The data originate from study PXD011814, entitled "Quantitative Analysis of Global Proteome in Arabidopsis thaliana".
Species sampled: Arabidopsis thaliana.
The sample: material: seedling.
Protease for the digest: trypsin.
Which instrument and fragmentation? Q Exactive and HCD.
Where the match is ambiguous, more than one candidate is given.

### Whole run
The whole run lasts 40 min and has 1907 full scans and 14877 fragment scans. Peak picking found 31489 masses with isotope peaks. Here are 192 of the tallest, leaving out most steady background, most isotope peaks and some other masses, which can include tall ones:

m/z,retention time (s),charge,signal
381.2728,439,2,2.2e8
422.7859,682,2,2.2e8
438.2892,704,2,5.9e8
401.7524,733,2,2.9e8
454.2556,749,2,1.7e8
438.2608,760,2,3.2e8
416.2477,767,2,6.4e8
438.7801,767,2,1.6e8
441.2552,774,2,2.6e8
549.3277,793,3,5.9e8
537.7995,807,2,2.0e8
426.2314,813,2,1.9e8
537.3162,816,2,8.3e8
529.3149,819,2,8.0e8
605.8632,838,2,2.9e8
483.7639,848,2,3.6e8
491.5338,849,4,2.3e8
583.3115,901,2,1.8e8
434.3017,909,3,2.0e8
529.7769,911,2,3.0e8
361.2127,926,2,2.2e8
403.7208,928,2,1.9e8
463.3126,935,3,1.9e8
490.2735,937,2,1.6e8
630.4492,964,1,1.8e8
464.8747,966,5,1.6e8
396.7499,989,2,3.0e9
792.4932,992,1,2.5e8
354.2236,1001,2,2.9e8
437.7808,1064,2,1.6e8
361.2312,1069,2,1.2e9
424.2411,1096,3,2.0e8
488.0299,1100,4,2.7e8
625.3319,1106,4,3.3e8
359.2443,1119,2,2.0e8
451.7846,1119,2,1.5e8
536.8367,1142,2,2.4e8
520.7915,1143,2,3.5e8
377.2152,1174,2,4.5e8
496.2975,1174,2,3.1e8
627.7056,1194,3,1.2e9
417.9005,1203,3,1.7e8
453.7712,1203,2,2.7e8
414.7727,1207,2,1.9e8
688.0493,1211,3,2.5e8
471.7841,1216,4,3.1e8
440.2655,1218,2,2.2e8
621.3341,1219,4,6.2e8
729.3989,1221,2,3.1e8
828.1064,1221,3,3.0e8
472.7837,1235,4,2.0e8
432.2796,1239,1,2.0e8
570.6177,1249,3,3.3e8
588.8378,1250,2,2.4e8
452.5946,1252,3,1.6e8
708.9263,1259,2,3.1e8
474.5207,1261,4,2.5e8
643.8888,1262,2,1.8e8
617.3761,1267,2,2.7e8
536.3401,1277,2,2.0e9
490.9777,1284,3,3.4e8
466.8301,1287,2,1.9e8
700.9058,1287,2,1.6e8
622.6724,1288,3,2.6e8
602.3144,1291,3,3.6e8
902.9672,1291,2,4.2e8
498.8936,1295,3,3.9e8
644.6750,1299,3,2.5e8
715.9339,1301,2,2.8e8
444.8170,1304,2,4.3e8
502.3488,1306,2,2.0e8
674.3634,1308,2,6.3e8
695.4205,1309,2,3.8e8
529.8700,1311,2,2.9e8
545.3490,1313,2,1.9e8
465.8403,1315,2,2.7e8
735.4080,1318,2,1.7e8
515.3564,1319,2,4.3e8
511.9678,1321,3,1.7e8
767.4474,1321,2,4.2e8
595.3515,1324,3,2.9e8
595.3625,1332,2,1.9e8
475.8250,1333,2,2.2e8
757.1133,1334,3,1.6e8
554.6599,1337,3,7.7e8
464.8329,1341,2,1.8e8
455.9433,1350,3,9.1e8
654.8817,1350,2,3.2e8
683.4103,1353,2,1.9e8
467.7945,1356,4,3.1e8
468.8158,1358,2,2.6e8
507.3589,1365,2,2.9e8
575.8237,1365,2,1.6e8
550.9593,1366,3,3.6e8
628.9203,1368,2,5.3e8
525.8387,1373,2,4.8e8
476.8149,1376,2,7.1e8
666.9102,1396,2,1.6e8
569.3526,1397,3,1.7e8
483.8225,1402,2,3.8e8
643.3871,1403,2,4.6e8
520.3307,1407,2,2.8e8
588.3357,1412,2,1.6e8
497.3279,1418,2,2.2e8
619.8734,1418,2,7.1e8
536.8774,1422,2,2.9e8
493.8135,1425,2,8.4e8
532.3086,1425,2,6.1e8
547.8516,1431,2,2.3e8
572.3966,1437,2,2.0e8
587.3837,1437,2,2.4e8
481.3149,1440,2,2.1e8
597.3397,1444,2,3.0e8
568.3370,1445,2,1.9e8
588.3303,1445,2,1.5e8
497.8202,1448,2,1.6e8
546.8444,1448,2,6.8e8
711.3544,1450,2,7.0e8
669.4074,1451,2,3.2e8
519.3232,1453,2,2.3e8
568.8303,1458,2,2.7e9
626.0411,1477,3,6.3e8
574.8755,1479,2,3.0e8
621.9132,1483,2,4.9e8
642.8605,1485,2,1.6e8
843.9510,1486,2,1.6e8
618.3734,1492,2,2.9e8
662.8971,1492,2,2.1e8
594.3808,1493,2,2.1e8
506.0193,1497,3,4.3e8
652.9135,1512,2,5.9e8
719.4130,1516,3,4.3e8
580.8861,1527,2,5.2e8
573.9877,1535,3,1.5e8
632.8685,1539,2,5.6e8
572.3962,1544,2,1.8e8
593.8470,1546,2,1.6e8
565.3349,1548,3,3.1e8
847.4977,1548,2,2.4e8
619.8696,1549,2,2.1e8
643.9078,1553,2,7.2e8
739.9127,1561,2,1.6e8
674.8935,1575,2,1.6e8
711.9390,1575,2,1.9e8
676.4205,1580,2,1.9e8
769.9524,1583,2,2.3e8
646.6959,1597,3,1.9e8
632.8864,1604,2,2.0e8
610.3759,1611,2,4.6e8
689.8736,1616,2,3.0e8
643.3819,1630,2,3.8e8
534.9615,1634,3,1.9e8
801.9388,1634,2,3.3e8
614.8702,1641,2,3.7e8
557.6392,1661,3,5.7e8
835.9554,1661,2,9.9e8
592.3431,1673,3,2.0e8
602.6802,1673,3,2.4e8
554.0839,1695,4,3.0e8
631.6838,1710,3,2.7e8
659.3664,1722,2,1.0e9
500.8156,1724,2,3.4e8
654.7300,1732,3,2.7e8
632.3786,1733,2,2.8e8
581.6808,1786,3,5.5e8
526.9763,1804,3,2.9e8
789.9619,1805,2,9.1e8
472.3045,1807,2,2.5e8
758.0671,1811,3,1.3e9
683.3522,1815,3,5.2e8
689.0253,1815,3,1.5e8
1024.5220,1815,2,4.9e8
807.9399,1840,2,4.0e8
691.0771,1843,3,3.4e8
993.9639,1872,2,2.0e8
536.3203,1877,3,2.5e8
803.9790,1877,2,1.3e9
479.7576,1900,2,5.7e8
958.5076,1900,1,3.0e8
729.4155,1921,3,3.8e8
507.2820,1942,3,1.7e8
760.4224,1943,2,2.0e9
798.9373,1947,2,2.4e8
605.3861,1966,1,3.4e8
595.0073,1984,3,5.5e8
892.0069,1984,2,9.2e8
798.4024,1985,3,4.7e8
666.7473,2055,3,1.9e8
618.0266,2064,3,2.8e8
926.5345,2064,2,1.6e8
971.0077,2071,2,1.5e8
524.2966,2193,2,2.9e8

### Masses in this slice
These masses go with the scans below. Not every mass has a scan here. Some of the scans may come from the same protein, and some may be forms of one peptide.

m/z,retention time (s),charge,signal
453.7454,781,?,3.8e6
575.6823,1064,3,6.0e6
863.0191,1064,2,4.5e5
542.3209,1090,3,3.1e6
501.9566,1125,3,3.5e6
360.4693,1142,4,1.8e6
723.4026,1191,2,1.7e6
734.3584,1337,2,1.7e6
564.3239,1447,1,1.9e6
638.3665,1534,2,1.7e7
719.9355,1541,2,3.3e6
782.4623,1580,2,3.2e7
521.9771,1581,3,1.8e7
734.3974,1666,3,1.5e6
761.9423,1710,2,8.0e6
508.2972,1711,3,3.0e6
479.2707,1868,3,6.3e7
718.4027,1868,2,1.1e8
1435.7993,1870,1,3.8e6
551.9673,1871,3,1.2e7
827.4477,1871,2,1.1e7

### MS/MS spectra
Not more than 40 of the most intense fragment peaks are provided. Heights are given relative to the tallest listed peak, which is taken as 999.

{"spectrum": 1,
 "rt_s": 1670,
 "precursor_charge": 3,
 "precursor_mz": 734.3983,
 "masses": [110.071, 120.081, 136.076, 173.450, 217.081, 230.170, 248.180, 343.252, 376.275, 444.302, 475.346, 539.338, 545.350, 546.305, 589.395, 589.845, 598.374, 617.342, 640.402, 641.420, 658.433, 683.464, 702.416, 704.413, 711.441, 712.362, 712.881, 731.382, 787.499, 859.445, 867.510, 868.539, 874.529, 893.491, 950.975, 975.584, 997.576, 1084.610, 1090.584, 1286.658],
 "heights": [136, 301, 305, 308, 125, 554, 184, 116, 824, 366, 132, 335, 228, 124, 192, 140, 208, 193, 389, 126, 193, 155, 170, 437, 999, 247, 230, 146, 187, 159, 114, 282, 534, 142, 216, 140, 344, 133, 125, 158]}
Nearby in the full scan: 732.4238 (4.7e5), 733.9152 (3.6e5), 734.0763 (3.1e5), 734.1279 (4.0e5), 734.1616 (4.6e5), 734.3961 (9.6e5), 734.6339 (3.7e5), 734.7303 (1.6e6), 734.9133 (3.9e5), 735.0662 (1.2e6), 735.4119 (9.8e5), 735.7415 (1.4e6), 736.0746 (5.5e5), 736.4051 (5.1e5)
Peak annotations: 136.076 = imm. Y; 230.170 = intact tag; 343.252 = b1+; 376.275 = y1+; 444.302 = b2+; 539.338 = y2+; 598.374 = b4+; 867.510 = y6+; 874.529 = b6+; 1090.584 = b8+
Peptide matches:
1. [+229.1629]-ITPGLYTDEN[+0.9840]GVATYK[+229.1629]	medium
2. [+229.1629]-ITPGLYTDENGVATYK[+229.1629] isolated at M+1	very low
A deamidated peptide is hard to tell from a heavier isotope of the unmodified one.

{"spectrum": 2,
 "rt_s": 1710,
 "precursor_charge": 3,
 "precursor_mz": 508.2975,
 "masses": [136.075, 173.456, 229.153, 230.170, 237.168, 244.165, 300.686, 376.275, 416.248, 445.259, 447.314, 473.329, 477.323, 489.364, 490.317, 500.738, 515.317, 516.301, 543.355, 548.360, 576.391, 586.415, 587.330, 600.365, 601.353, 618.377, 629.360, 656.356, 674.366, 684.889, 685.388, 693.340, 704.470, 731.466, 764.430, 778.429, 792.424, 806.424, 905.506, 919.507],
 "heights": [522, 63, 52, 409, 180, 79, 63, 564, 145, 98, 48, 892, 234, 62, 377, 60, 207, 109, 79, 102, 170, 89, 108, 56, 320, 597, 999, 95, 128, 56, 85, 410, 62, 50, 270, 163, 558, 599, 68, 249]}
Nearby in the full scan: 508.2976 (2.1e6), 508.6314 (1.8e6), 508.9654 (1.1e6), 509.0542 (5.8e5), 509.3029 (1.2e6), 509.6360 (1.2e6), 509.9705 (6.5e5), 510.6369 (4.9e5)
Peak annotations: 136.075 = imm. Y; 230.170 = intact tag; 376.275 = y1+; 416.248 = b1+; 490.317 = y2+; 515.317 = b2+; 600.365 = y3-H2O+; 601.353 = y3-NH3+; 618.377 = y3+; 629.360 = b3+; 731.466 = y4+; 764.430 = a4+; 792.424 = b4+; 905.506 = b5+
Peptide matches:
1. [+229.1629]-WVNYIQNK[+229.1629]	high

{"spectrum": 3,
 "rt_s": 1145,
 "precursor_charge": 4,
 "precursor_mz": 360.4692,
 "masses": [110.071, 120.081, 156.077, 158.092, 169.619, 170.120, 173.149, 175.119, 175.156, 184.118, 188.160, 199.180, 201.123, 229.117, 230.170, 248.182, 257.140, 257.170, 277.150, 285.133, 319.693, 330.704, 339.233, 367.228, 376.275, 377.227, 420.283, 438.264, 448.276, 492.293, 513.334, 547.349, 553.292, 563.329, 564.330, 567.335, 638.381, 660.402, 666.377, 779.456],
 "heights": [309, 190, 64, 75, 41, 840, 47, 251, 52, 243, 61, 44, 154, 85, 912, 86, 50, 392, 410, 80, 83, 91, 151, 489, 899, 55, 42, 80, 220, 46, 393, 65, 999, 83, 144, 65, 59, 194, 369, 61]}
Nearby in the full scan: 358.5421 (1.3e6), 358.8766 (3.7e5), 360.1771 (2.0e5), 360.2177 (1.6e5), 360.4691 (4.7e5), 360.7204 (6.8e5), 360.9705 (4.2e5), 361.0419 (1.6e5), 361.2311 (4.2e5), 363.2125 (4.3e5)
Peak annotations: 110.071 = imm. H; 120.081 = imm. F; 184.118 = b1++; 201.123 = internal DI-CO; 229.117 = internal DI; 230.170 = intact tag; 257.140 = internal FH-CO; 257.170 = y2++; 277.150 = b3++; 285.133 = internal FH; 330.704 = y3++; 339.233 = a1+; 367.228 = b1+; 376.275 = y1+; 438.264 = b2+; 492.293 = y6-H2O++; 513.334 = y2+; 553.292 = b3+; 638.381 = a4+; 660.402 = y3+; 666.377 = b4+; 779.456 = b5+
Peptide matches:
1. [+229.1629]-HADIIFHK[+229.1629]	high

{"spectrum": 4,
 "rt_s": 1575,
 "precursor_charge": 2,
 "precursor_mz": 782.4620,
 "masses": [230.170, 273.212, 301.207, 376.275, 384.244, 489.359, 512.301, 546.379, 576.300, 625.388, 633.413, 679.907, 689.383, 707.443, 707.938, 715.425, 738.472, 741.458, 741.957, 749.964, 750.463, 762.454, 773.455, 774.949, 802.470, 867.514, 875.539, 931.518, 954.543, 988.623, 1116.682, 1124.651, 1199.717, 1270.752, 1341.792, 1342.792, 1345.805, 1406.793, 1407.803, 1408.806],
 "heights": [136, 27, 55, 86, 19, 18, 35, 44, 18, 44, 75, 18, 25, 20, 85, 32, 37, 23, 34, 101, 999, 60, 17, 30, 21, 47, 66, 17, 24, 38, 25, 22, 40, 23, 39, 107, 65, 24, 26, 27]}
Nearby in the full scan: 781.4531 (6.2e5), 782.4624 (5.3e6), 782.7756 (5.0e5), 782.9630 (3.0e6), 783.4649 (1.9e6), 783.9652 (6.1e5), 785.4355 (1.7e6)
Peak annotations: 230.170 = intact tag; 273.212 = a1+; 301.207 = b1+; 376.275 = y1+; 384.244 = b2-CH4SO+; 489.359 = y2+; 512.301 = b3-CH4SO+; 546.379 = y3+; 576.300 = b3+; 625.388 = b4-CH4SO+; 633.413 = y4+; 689.383 = b4+; 738.472 = b5-CH4SO+; 750.463 = p-CH4SO++; 762.454 = y5+; 773.455 = p-H2O++; 802.470 = b5+; 867.514 = b6-CH4SO+; 875.539 = y6+; 931.518 = b6+; 954.543 = b7-CH4SO+; 988.623 = y7+; 1116.682 = y8+; 1124.651 = b9-CH4SO+; 1199.717 = y9-CH4SO+
Peptide matches:
1. [+229.1629]-AM[+15.9949]QLLESGLK[+229.1629]	high

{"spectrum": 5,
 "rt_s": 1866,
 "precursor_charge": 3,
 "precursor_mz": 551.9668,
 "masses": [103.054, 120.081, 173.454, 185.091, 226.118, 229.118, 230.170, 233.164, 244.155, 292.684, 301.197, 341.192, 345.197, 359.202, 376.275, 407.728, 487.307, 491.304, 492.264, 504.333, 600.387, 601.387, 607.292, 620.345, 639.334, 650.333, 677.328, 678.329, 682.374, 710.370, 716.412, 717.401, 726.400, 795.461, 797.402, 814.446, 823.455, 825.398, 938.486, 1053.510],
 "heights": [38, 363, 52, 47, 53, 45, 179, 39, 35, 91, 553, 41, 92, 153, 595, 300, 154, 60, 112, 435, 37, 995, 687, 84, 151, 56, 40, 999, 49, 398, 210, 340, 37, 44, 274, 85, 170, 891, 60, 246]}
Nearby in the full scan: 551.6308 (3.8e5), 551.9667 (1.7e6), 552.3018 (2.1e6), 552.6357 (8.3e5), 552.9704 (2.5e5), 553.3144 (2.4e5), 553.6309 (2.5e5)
Peak annotations: 120.081 = imm. F; 226.118 = internal PQ; 229.118 = internal ID; 230.170 = intact tag; 244.155 = y2-NH3++; 292.684 = y3-NH3++; 301.197 = y3++; 345.197 = b1+; 376.275 = y1+; 487.307 = y2-NH3+; 492.264 = b2+; 504.333 = y2+; 601.387 = y3+; 607.292 = b3+; 650.333 = a4+; 678.329 = b4+; 716.412 = y4+; 797.402 = a5+; 825.398 = b5+; 938.486 = b6+; 1053.510 = b7+
Peptide matches:
1. [+229.1629]-DFDAFIDPQK[+229.1629]	high

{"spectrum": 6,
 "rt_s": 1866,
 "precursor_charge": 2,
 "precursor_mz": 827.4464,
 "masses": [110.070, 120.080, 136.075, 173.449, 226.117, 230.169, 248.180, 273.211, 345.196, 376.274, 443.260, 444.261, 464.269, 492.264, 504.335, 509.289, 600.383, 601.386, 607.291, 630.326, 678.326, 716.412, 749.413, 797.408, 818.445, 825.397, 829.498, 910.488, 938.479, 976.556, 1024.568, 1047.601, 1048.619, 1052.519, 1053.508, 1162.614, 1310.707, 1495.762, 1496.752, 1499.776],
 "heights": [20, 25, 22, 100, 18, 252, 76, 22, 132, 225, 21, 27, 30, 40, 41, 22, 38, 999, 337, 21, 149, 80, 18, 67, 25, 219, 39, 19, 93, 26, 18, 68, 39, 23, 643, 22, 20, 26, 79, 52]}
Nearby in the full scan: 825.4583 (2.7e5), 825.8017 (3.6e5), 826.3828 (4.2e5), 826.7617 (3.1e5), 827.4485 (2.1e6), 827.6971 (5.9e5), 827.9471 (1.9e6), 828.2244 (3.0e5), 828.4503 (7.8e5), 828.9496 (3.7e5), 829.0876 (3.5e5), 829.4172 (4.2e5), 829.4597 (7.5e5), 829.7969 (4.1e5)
Same neutral mass as scan 5, at another charge and at about the same time. The peaks in common include that scan's b4+, b5+, b6+, b7+, y1+, y2+, y3+ and y4+.
Peak annotations: 120.080 = imm. F; 226.117 = internal PQ; 230.169 = intact tag; 345.196 = b1+; 376.274 = y1+; 464.269 = a2+; 492.264 = b2+; 504.335 = y2+; 601.386 = y3+; 607.291 = b3+; 678.326 = b4+; 716.412 = y4+; 818.445 = p-H2O++; 825.397 = b5+; 829.498 = y5+; 910.488 = a6+; 938.479 = b6+; 976.556 = y6+; 1047.601 = y7+; 1053.508 = b7+; 1162.614 = y8+
Peptide matches:
1. [+229.1629]-DFDAFIDPQK[+229.1629]	high

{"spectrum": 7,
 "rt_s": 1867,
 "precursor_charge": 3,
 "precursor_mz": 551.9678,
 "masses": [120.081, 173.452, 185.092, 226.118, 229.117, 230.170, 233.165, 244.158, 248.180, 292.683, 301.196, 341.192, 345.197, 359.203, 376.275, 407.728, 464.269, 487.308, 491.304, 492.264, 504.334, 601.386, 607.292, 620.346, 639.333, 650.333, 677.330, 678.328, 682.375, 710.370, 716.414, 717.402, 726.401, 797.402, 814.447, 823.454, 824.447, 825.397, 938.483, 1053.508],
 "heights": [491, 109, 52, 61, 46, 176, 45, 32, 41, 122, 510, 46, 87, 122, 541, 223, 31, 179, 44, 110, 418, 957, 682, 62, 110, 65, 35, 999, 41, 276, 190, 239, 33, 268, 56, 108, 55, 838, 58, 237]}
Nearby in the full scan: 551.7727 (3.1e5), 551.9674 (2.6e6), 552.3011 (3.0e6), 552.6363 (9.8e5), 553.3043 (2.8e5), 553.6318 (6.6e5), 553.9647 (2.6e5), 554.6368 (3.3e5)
The same precursor as scan 5 and at about the same time. Shared peaks include that scan's b5+, b6+, b7+, y1+, y2+, y3+, y3++ and y4+.
Peak annotations: 120.081 = imm. F; 226.118 = internal PQ; 229.117 = internal ID; 230.170 = intact tag; 244.158 = y2-NH3++; 292.683 = y3-NH3++; 301.196 = y3++; 345.197 = b1+; 376.275 = y1+; 464.269 = a2+; 487.308 = y2-NH3+; 492.264 = b2+; 504.334 = y2+; 601.386 = y3+; 607.292 = b3+; 650.333 = a4+; 678.328 = b4+; 716.414 = y4+; 797.402 = a5+; 825.397 = b5+; 938.483 = b6+; 1053.508 = b7+
Peptide matches:
1. [+229.1629]-DFDAFIDPQK[+229.1629]	high

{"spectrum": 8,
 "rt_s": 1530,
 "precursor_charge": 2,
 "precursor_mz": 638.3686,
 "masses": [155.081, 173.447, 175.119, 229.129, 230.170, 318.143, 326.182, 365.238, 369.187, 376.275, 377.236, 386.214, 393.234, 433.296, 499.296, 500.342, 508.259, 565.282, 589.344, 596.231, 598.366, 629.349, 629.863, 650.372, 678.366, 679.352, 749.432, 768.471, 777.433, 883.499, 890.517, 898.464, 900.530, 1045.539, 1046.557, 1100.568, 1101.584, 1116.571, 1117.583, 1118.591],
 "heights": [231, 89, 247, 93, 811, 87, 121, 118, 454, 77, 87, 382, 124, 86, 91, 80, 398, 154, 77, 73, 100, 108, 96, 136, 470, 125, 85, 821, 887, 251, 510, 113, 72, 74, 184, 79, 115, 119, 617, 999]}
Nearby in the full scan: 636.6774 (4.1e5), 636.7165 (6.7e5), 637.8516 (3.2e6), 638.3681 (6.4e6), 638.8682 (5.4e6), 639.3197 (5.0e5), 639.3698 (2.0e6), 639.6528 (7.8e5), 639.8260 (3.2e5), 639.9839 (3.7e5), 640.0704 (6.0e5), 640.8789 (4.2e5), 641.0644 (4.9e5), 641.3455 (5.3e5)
Peak annotations: 155.081 = internal PG; 175.119 = y1+; 230.170 = intact tag; 365.238 = a1+; 369.187 = y4-NH3+; 386.214 = y4+; 393.234 = b1+; 499.296 = y5+; 508.259 = b2+; 565.282 = b3+; 598.366 = y6+; 650.372 = a4+; 678.366 = b4+; 768.471 = y8+; 777.433 = b5+; 883.499 = y9+; 890.517 = b6+
Peptide matches:
1. [+229.1629]-YDGLVIPGGR	high

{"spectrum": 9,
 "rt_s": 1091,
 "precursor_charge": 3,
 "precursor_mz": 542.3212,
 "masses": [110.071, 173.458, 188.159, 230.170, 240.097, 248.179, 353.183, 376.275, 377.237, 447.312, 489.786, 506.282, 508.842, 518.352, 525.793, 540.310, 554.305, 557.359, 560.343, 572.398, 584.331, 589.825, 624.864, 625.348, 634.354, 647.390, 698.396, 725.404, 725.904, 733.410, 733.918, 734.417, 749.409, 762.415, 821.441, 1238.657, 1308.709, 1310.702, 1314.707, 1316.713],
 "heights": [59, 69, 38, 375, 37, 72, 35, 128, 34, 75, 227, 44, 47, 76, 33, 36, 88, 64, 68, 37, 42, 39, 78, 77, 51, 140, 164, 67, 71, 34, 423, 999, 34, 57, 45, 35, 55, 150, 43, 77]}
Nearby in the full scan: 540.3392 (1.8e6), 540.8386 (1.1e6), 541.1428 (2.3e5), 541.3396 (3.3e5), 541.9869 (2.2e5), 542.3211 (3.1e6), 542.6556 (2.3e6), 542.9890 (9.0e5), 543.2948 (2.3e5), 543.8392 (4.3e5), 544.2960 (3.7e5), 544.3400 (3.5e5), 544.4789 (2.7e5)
Peak annotations: 230.170 = intact tag; 376.275 = y1+; 377.237 = b1+; 447.312 = y2+; 489.786 = b4++; 506.282 = b2+; 518.352 = y3+; 554.305 = b5++; 560.343 = y6++; 589.825 = b6++; 624.864 = y7++; 625.348 = b7++; 647.390 = y4+; 762.415 = y5+
Peptide matches:
1. [+229.1629]-FEK[+229.1629]DEAAK[+229.1629]	high

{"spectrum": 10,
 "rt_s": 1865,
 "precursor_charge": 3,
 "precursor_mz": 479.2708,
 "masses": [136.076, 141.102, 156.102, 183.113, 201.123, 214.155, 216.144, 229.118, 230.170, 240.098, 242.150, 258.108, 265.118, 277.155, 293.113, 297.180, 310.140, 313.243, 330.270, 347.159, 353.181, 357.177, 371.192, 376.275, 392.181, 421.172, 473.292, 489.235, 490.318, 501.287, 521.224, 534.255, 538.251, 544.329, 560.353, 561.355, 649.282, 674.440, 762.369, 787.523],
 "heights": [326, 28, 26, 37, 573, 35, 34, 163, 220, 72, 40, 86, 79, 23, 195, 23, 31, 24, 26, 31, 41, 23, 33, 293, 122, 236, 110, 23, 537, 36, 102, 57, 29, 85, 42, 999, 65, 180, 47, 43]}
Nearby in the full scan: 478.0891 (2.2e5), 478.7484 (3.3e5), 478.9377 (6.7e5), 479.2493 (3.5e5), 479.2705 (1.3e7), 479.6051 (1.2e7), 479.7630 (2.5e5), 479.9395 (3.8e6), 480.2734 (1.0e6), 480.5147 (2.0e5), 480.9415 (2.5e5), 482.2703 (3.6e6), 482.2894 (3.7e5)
Peak annotations: 136.076 = imm. Y; 201.123 = a2+; 214.155 = internal QL-CO; 229.118 = b2+; 230.170 = intact tag; 240.098 = internal EQ-H2O; 242.150 = internal QL; 258.108 = internal EQ; 265.118 = internal YE-CO; 277.155 = internal LY; 293.113 = internal YE; 353.181 = internal EQL-H2O; 371.192 = internal EQL; 376.275 = y1+; 392.181 = b3+; 421.172 = internal YEQ; 473.292 = y2-NH3+; 490.318 = y2+; 521.224 = b4+; 534.255 = internal LYEQ; 544.329 = y3-NH3+; 561.355 = y3+; 649.282 = b5+; 674.440 = y4+; 762.369 = b6+; 787.523 = y5+
Peptide matches:
1. DLYEQLIANK[+229.1629]	high

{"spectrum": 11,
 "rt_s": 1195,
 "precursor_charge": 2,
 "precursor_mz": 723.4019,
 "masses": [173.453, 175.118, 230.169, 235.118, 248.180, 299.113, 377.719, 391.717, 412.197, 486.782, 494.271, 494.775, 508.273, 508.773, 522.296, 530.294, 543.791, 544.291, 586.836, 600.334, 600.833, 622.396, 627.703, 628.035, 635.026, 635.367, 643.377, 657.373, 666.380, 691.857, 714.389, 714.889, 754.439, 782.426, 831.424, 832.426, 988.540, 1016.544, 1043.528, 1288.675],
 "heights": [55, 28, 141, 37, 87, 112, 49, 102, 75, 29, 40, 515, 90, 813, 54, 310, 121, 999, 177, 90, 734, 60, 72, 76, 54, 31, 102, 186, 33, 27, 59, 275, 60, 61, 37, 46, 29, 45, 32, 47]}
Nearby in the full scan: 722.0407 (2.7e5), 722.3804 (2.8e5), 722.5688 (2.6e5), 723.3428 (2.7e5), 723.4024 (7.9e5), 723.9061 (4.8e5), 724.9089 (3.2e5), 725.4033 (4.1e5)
Peak annotations: -
Peptide matches: unassigned

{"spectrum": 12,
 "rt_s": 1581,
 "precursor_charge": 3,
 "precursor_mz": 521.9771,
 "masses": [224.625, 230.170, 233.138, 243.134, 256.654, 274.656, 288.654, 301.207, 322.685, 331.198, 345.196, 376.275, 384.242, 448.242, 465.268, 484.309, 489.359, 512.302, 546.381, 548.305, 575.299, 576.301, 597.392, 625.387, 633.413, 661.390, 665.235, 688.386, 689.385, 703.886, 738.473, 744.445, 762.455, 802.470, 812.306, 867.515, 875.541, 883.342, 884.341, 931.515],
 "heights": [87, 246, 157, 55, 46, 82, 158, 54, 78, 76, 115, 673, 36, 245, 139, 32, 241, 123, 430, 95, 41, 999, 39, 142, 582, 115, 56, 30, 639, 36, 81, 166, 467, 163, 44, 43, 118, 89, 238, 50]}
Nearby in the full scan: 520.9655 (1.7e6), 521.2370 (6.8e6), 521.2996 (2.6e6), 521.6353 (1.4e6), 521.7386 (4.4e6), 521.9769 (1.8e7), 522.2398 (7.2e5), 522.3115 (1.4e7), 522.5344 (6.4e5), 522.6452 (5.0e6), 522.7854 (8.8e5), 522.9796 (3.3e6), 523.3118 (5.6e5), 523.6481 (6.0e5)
Same neutral mass as scan 4, in a different charge state and at about the same time. Shared peaks include scan 4's b5+, b6+, y1+, y2+, y3+, y4+, y5+ and y6+.
Peak annotations: 230.170 = intact tag; 243.134 = internal LE; 301.207 = b1+; 376.275 = y1+; 384.242 = b2-CH4SO+; 448.242 = b2+; 489.359 = y2+; 512.302 = b3-CH4SO+; 546.381 = y3+; 548.305 = a3+; 576.301 = b3+; 625.387 = b4-CH4SO+; 633.413 = y4+; 661.390 = a4+; 689.385 = b4+; 738.473 = b5-CH4SO+; 744.445 = y5-H2O+; 762.455 = y5+; 802.470 = b5+; 867.515 = b6-CH4SO+; 875.541 = y6+; 931.515 = b6+
Peptide matches:
1. [+229.1629]-AM[+15.9949]QLLESGLK[+229.1629]	high

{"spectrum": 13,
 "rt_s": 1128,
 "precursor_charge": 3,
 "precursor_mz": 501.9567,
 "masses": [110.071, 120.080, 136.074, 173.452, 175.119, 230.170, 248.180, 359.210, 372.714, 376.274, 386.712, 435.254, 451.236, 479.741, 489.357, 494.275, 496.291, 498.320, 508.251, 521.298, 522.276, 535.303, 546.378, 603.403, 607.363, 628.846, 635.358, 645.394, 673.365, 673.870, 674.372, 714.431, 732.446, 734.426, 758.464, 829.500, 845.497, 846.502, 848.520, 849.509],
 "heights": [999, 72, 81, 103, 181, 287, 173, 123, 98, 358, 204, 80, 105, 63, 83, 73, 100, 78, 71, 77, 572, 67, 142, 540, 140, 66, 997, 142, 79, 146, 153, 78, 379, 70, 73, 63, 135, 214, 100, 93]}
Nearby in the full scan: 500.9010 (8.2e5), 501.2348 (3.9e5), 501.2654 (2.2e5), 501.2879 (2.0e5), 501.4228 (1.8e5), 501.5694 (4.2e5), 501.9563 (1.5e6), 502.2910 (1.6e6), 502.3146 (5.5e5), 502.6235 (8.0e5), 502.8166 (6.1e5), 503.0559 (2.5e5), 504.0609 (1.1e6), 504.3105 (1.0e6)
Peak annotations: 110.071 = imm. H; 136.074 = imm. Y; 230.170 = intact tag; 359.210 = b1+; 376.274 = y1+; 386.712 = b4++; 435.254 = y6++; 451.236 = b5++; 479.741 = b6++; 489.357 = y2+; 494.275 = a2+; 508.251 = b7++; 522.276 = b2+; 546.378 = y3+; 603.403 = y4+; 607.363 = a3+; 635.358 = b3+; 714.431 = y5-H2O+; 732.446 = y5+
Peptide matches:
1. [+229.1629]-EYIHEGGLK[+229.1629]	high

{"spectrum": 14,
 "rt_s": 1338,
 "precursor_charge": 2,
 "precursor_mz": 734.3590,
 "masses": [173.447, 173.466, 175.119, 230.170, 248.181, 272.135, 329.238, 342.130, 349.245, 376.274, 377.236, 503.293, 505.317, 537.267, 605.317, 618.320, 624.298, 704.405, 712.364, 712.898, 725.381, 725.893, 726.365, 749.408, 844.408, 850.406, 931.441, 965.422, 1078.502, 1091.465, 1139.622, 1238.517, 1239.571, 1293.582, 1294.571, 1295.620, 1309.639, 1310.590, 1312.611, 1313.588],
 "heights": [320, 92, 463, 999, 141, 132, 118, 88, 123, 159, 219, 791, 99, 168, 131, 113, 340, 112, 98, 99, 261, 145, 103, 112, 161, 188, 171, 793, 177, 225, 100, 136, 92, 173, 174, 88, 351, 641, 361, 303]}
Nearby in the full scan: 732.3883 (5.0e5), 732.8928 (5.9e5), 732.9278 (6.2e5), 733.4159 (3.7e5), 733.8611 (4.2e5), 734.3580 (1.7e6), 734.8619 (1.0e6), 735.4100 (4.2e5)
Peak annotations: 175.119 = y1+; 230.170 = intact tag; 272.135 = y2-NH3+; 342.130 = internal PED; 349.245 = a1+; 377.236 = b1+; 503.293 = y4+; 537.267 = b2+; 618.320 = y5+; 624.298 = b3+; 844.408 = y7+; 850.406 = b5+; 931.441 = y8+; 965.422 = b6+; 1078.502 = b7+; 1091.465 = y9+; 1293.582 = b9+
Peptide matches:
1. [+229.1629]-FC[+57.0215]SPEDLTNR	high

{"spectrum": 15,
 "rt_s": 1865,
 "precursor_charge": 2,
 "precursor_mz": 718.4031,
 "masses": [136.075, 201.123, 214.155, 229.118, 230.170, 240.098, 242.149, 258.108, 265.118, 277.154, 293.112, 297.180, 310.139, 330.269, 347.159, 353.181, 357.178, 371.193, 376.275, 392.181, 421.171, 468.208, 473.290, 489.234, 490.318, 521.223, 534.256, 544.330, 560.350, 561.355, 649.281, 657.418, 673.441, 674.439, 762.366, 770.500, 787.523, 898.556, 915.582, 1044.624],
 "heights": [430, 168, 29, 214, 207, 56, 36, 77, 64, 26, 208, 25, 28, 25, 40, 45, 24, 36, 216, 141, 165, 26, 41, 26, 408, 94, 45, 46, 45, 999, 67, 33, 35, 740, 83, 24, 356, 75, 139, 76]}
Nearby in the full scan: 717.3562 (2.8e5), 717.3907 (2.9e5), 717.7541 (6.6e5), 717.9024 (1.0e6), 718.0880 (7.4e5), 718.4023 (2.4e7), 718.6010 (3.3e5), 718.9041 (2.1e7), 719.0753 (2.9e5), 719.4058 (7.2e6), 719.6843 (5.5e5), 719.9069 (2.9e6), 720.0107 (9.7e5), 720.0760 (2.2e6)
Same neutral mass as scan 10, at another charge and at about the same time. The peaks in common include that scan's b4+, b5+, b6+, y1+, y2+, y3+, y4+ and y5+.
Peak annotations: 136.075 = imm. Y; 201.123 = a2+; 214.155 = internal QL-CO; 229.118 = b2+; 230.170 = intact tag; 240.098 = internal EQ-H2O; 242.149 = internal QL; 258.108 = internal EQ; 265.118 = internal YE-CO; 277.154 = internal LY; 293.112 = internal YE; 353.181 = internal EQL-H2O; 371.193 = internal EQL; 376.275 = y1+; 392.181 = b3+; 421.171 = internal YEQ; 473.290 = y2-NH3+; 490.318 = y2+; 521.223 = b4+; 534.256 = internal LYEQ; 544.330 = y3-NH3+; 561.355 = y3+; 649.281 = b5+; 657.418 = y4-NH3+; 674.439 = y4+; 762.366 = b6+; 770.500 = y5-NH3+; 787.523 = y5+; 898.556 = y6-NH3+; 915.582 = y6+; 1044.624 = y7+
Peptide matches:
1. DLYEQLIANK[+229.1629]	high

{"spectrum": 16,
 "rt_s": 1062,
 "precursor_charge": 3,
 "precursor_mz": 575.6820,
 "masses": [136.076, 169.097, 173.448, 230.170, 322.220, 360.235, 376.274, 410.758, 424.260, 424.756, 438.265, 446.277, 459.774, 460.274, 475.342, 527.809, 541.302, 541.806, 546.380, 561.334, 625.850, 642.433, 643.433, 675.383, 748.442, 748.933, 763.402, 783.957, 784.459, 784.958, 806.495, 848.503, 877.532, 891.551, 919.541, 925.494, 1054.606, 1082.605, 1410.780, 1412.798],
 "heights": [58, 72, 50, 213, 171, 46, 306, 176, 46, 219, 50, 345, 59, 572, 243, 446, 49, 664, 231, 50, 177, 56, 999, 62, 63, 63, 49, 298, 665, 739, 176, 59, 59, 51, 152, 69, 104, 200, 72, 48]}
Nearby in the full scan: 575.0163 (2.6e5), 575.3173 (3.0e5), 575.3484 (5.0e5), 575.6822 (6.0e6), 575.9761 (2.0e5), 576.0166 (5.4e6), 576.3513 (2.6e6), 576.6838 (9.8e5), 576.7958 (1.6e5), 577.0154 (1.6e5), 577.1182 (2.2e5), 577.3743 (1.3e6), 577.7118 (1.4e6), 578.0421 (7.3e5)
Peak annotations: 136.076 = imm. Y; 169.097 = internal PA; 230.170 = intact tag; 322.220 = y4++; 376.274 = y1+; 424.756 = b3++; 460.274 = b4++; 475.342 = y2+; 541.806 = b5++; 546.380 = y3+; 625.850 = b7++; 643.433 = y4+; 675.383 = b8++; 806.495 = y5+; 848.503 = b3+; 877.532 = y6+; 891.551 = a4+; 919.541 = b4+; 1054.606 = a5+; 1082.605 = b5+
Peptide matches:
1. [+229.1629]-K[+229.1629]C[+57.0215]TAYPAVK[+229.1629]	high

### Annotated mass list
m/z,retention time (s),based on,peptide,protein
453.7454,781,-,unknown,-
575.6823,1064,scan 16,[+229.1629]-K[+229.1629]C[+57.0215]TAYPAVK[+229.1629],DJ1D
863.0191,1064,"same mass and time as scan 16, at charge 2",[+229.1629]-K[+229.1629]C[+57.0215]TAYPAVK[+229.1629],DJ1D
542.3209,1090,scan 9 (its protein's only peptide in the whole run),[+229.1629]-FEK[+229.1629]DEAAK[+229.1629],hypothetical protein (A0A7G2ECP5) (rests on one peptide)
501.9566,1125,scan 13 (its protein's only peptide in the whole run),[+229.1629]-EYIHEGGLK[+229.1629],soluble epoxide hydrolase (A0A178V3C7) (rests on one peptide)
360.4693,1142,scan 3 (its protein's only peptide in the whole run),[+229.1629]-HADIIFHK[+229.1629],ITPK4 (rests on one peptide)
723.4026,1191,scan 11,unknown,-
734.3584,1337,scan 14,[+229.1629]-FC[+57.0215]SPEDLTNR,"Nucleic acid-binding, OB-fold-like protein (Q93VB0)"
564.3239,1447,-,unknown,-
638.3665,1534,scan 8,[+229.1629]-YDGLVIPGGR,DJ1D
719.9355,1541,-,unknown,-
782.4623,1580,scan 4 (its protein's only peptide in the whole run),[+229.1629]-AM[+15.9949]QLLESGLK[+229.1629],RPL11A (or a close relative) (rests on one peptide)
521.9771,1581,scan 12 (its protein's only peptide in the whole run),[+229.1629]-AM[+15.9949]QLLESGLK[+229.1629],RPL11A (or a close relative) (rests on one peptide)
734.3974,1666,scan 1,[+229.1629]-ITPGLYTDEN[+0.9840]GVATYK[+229.1629] (uncertain),"Nucleic acid-binding, OB-fold-like protein (Q93VB0)"
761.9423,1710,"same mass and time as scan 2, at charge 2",[+229.1629]-WVNYIQNK[+229.1629],"Nucleic acid-binding, OB-fold-like protein (Q93VB0)"
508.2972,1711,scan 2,[+229.1629]-WVNYIQNK[+229.1629],"Nucleic acid-binding, OB-fold-like protein (Q93VB0)"
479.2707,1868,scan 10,DLYEQLIANK[+229.1629],At1g32060
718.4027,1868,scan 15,DLYEQLIANK[+229.1629],At1g32060
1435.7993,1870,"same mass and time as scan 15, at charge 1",DLYEQLIANK[+229.1629],At1g32060
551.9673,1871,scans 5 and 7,[+229.1629]-DFDAFIDPQK[+229.1629],At1g32060
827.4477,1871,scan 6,[+229.1629]-DFDAFIDPQK[+229.1629],At1g32060

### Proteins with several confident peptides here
- Scans 1, 2 and 14: 3 peptides of Nucleic acid-binding, OB-fold-like protein (At2g40660, Q93VB0). These scans cover residues 128-135, 273-282 and 353-368 of its 389 residues.
- Scans 5, 6, 7, 10 and 15: 2 peptides of Phosphoribulokinase, chloroplastic (At1g32060, P25697). These scans cover residues 226-235 and 377-386 of its 395 residues.
- Scans 8 and 16: 2 peptides of Protein DJ-1 homolog D (DJ1D, Q9M8R4). These scans cover residues 82-91 and 329-337 of its 388 residues.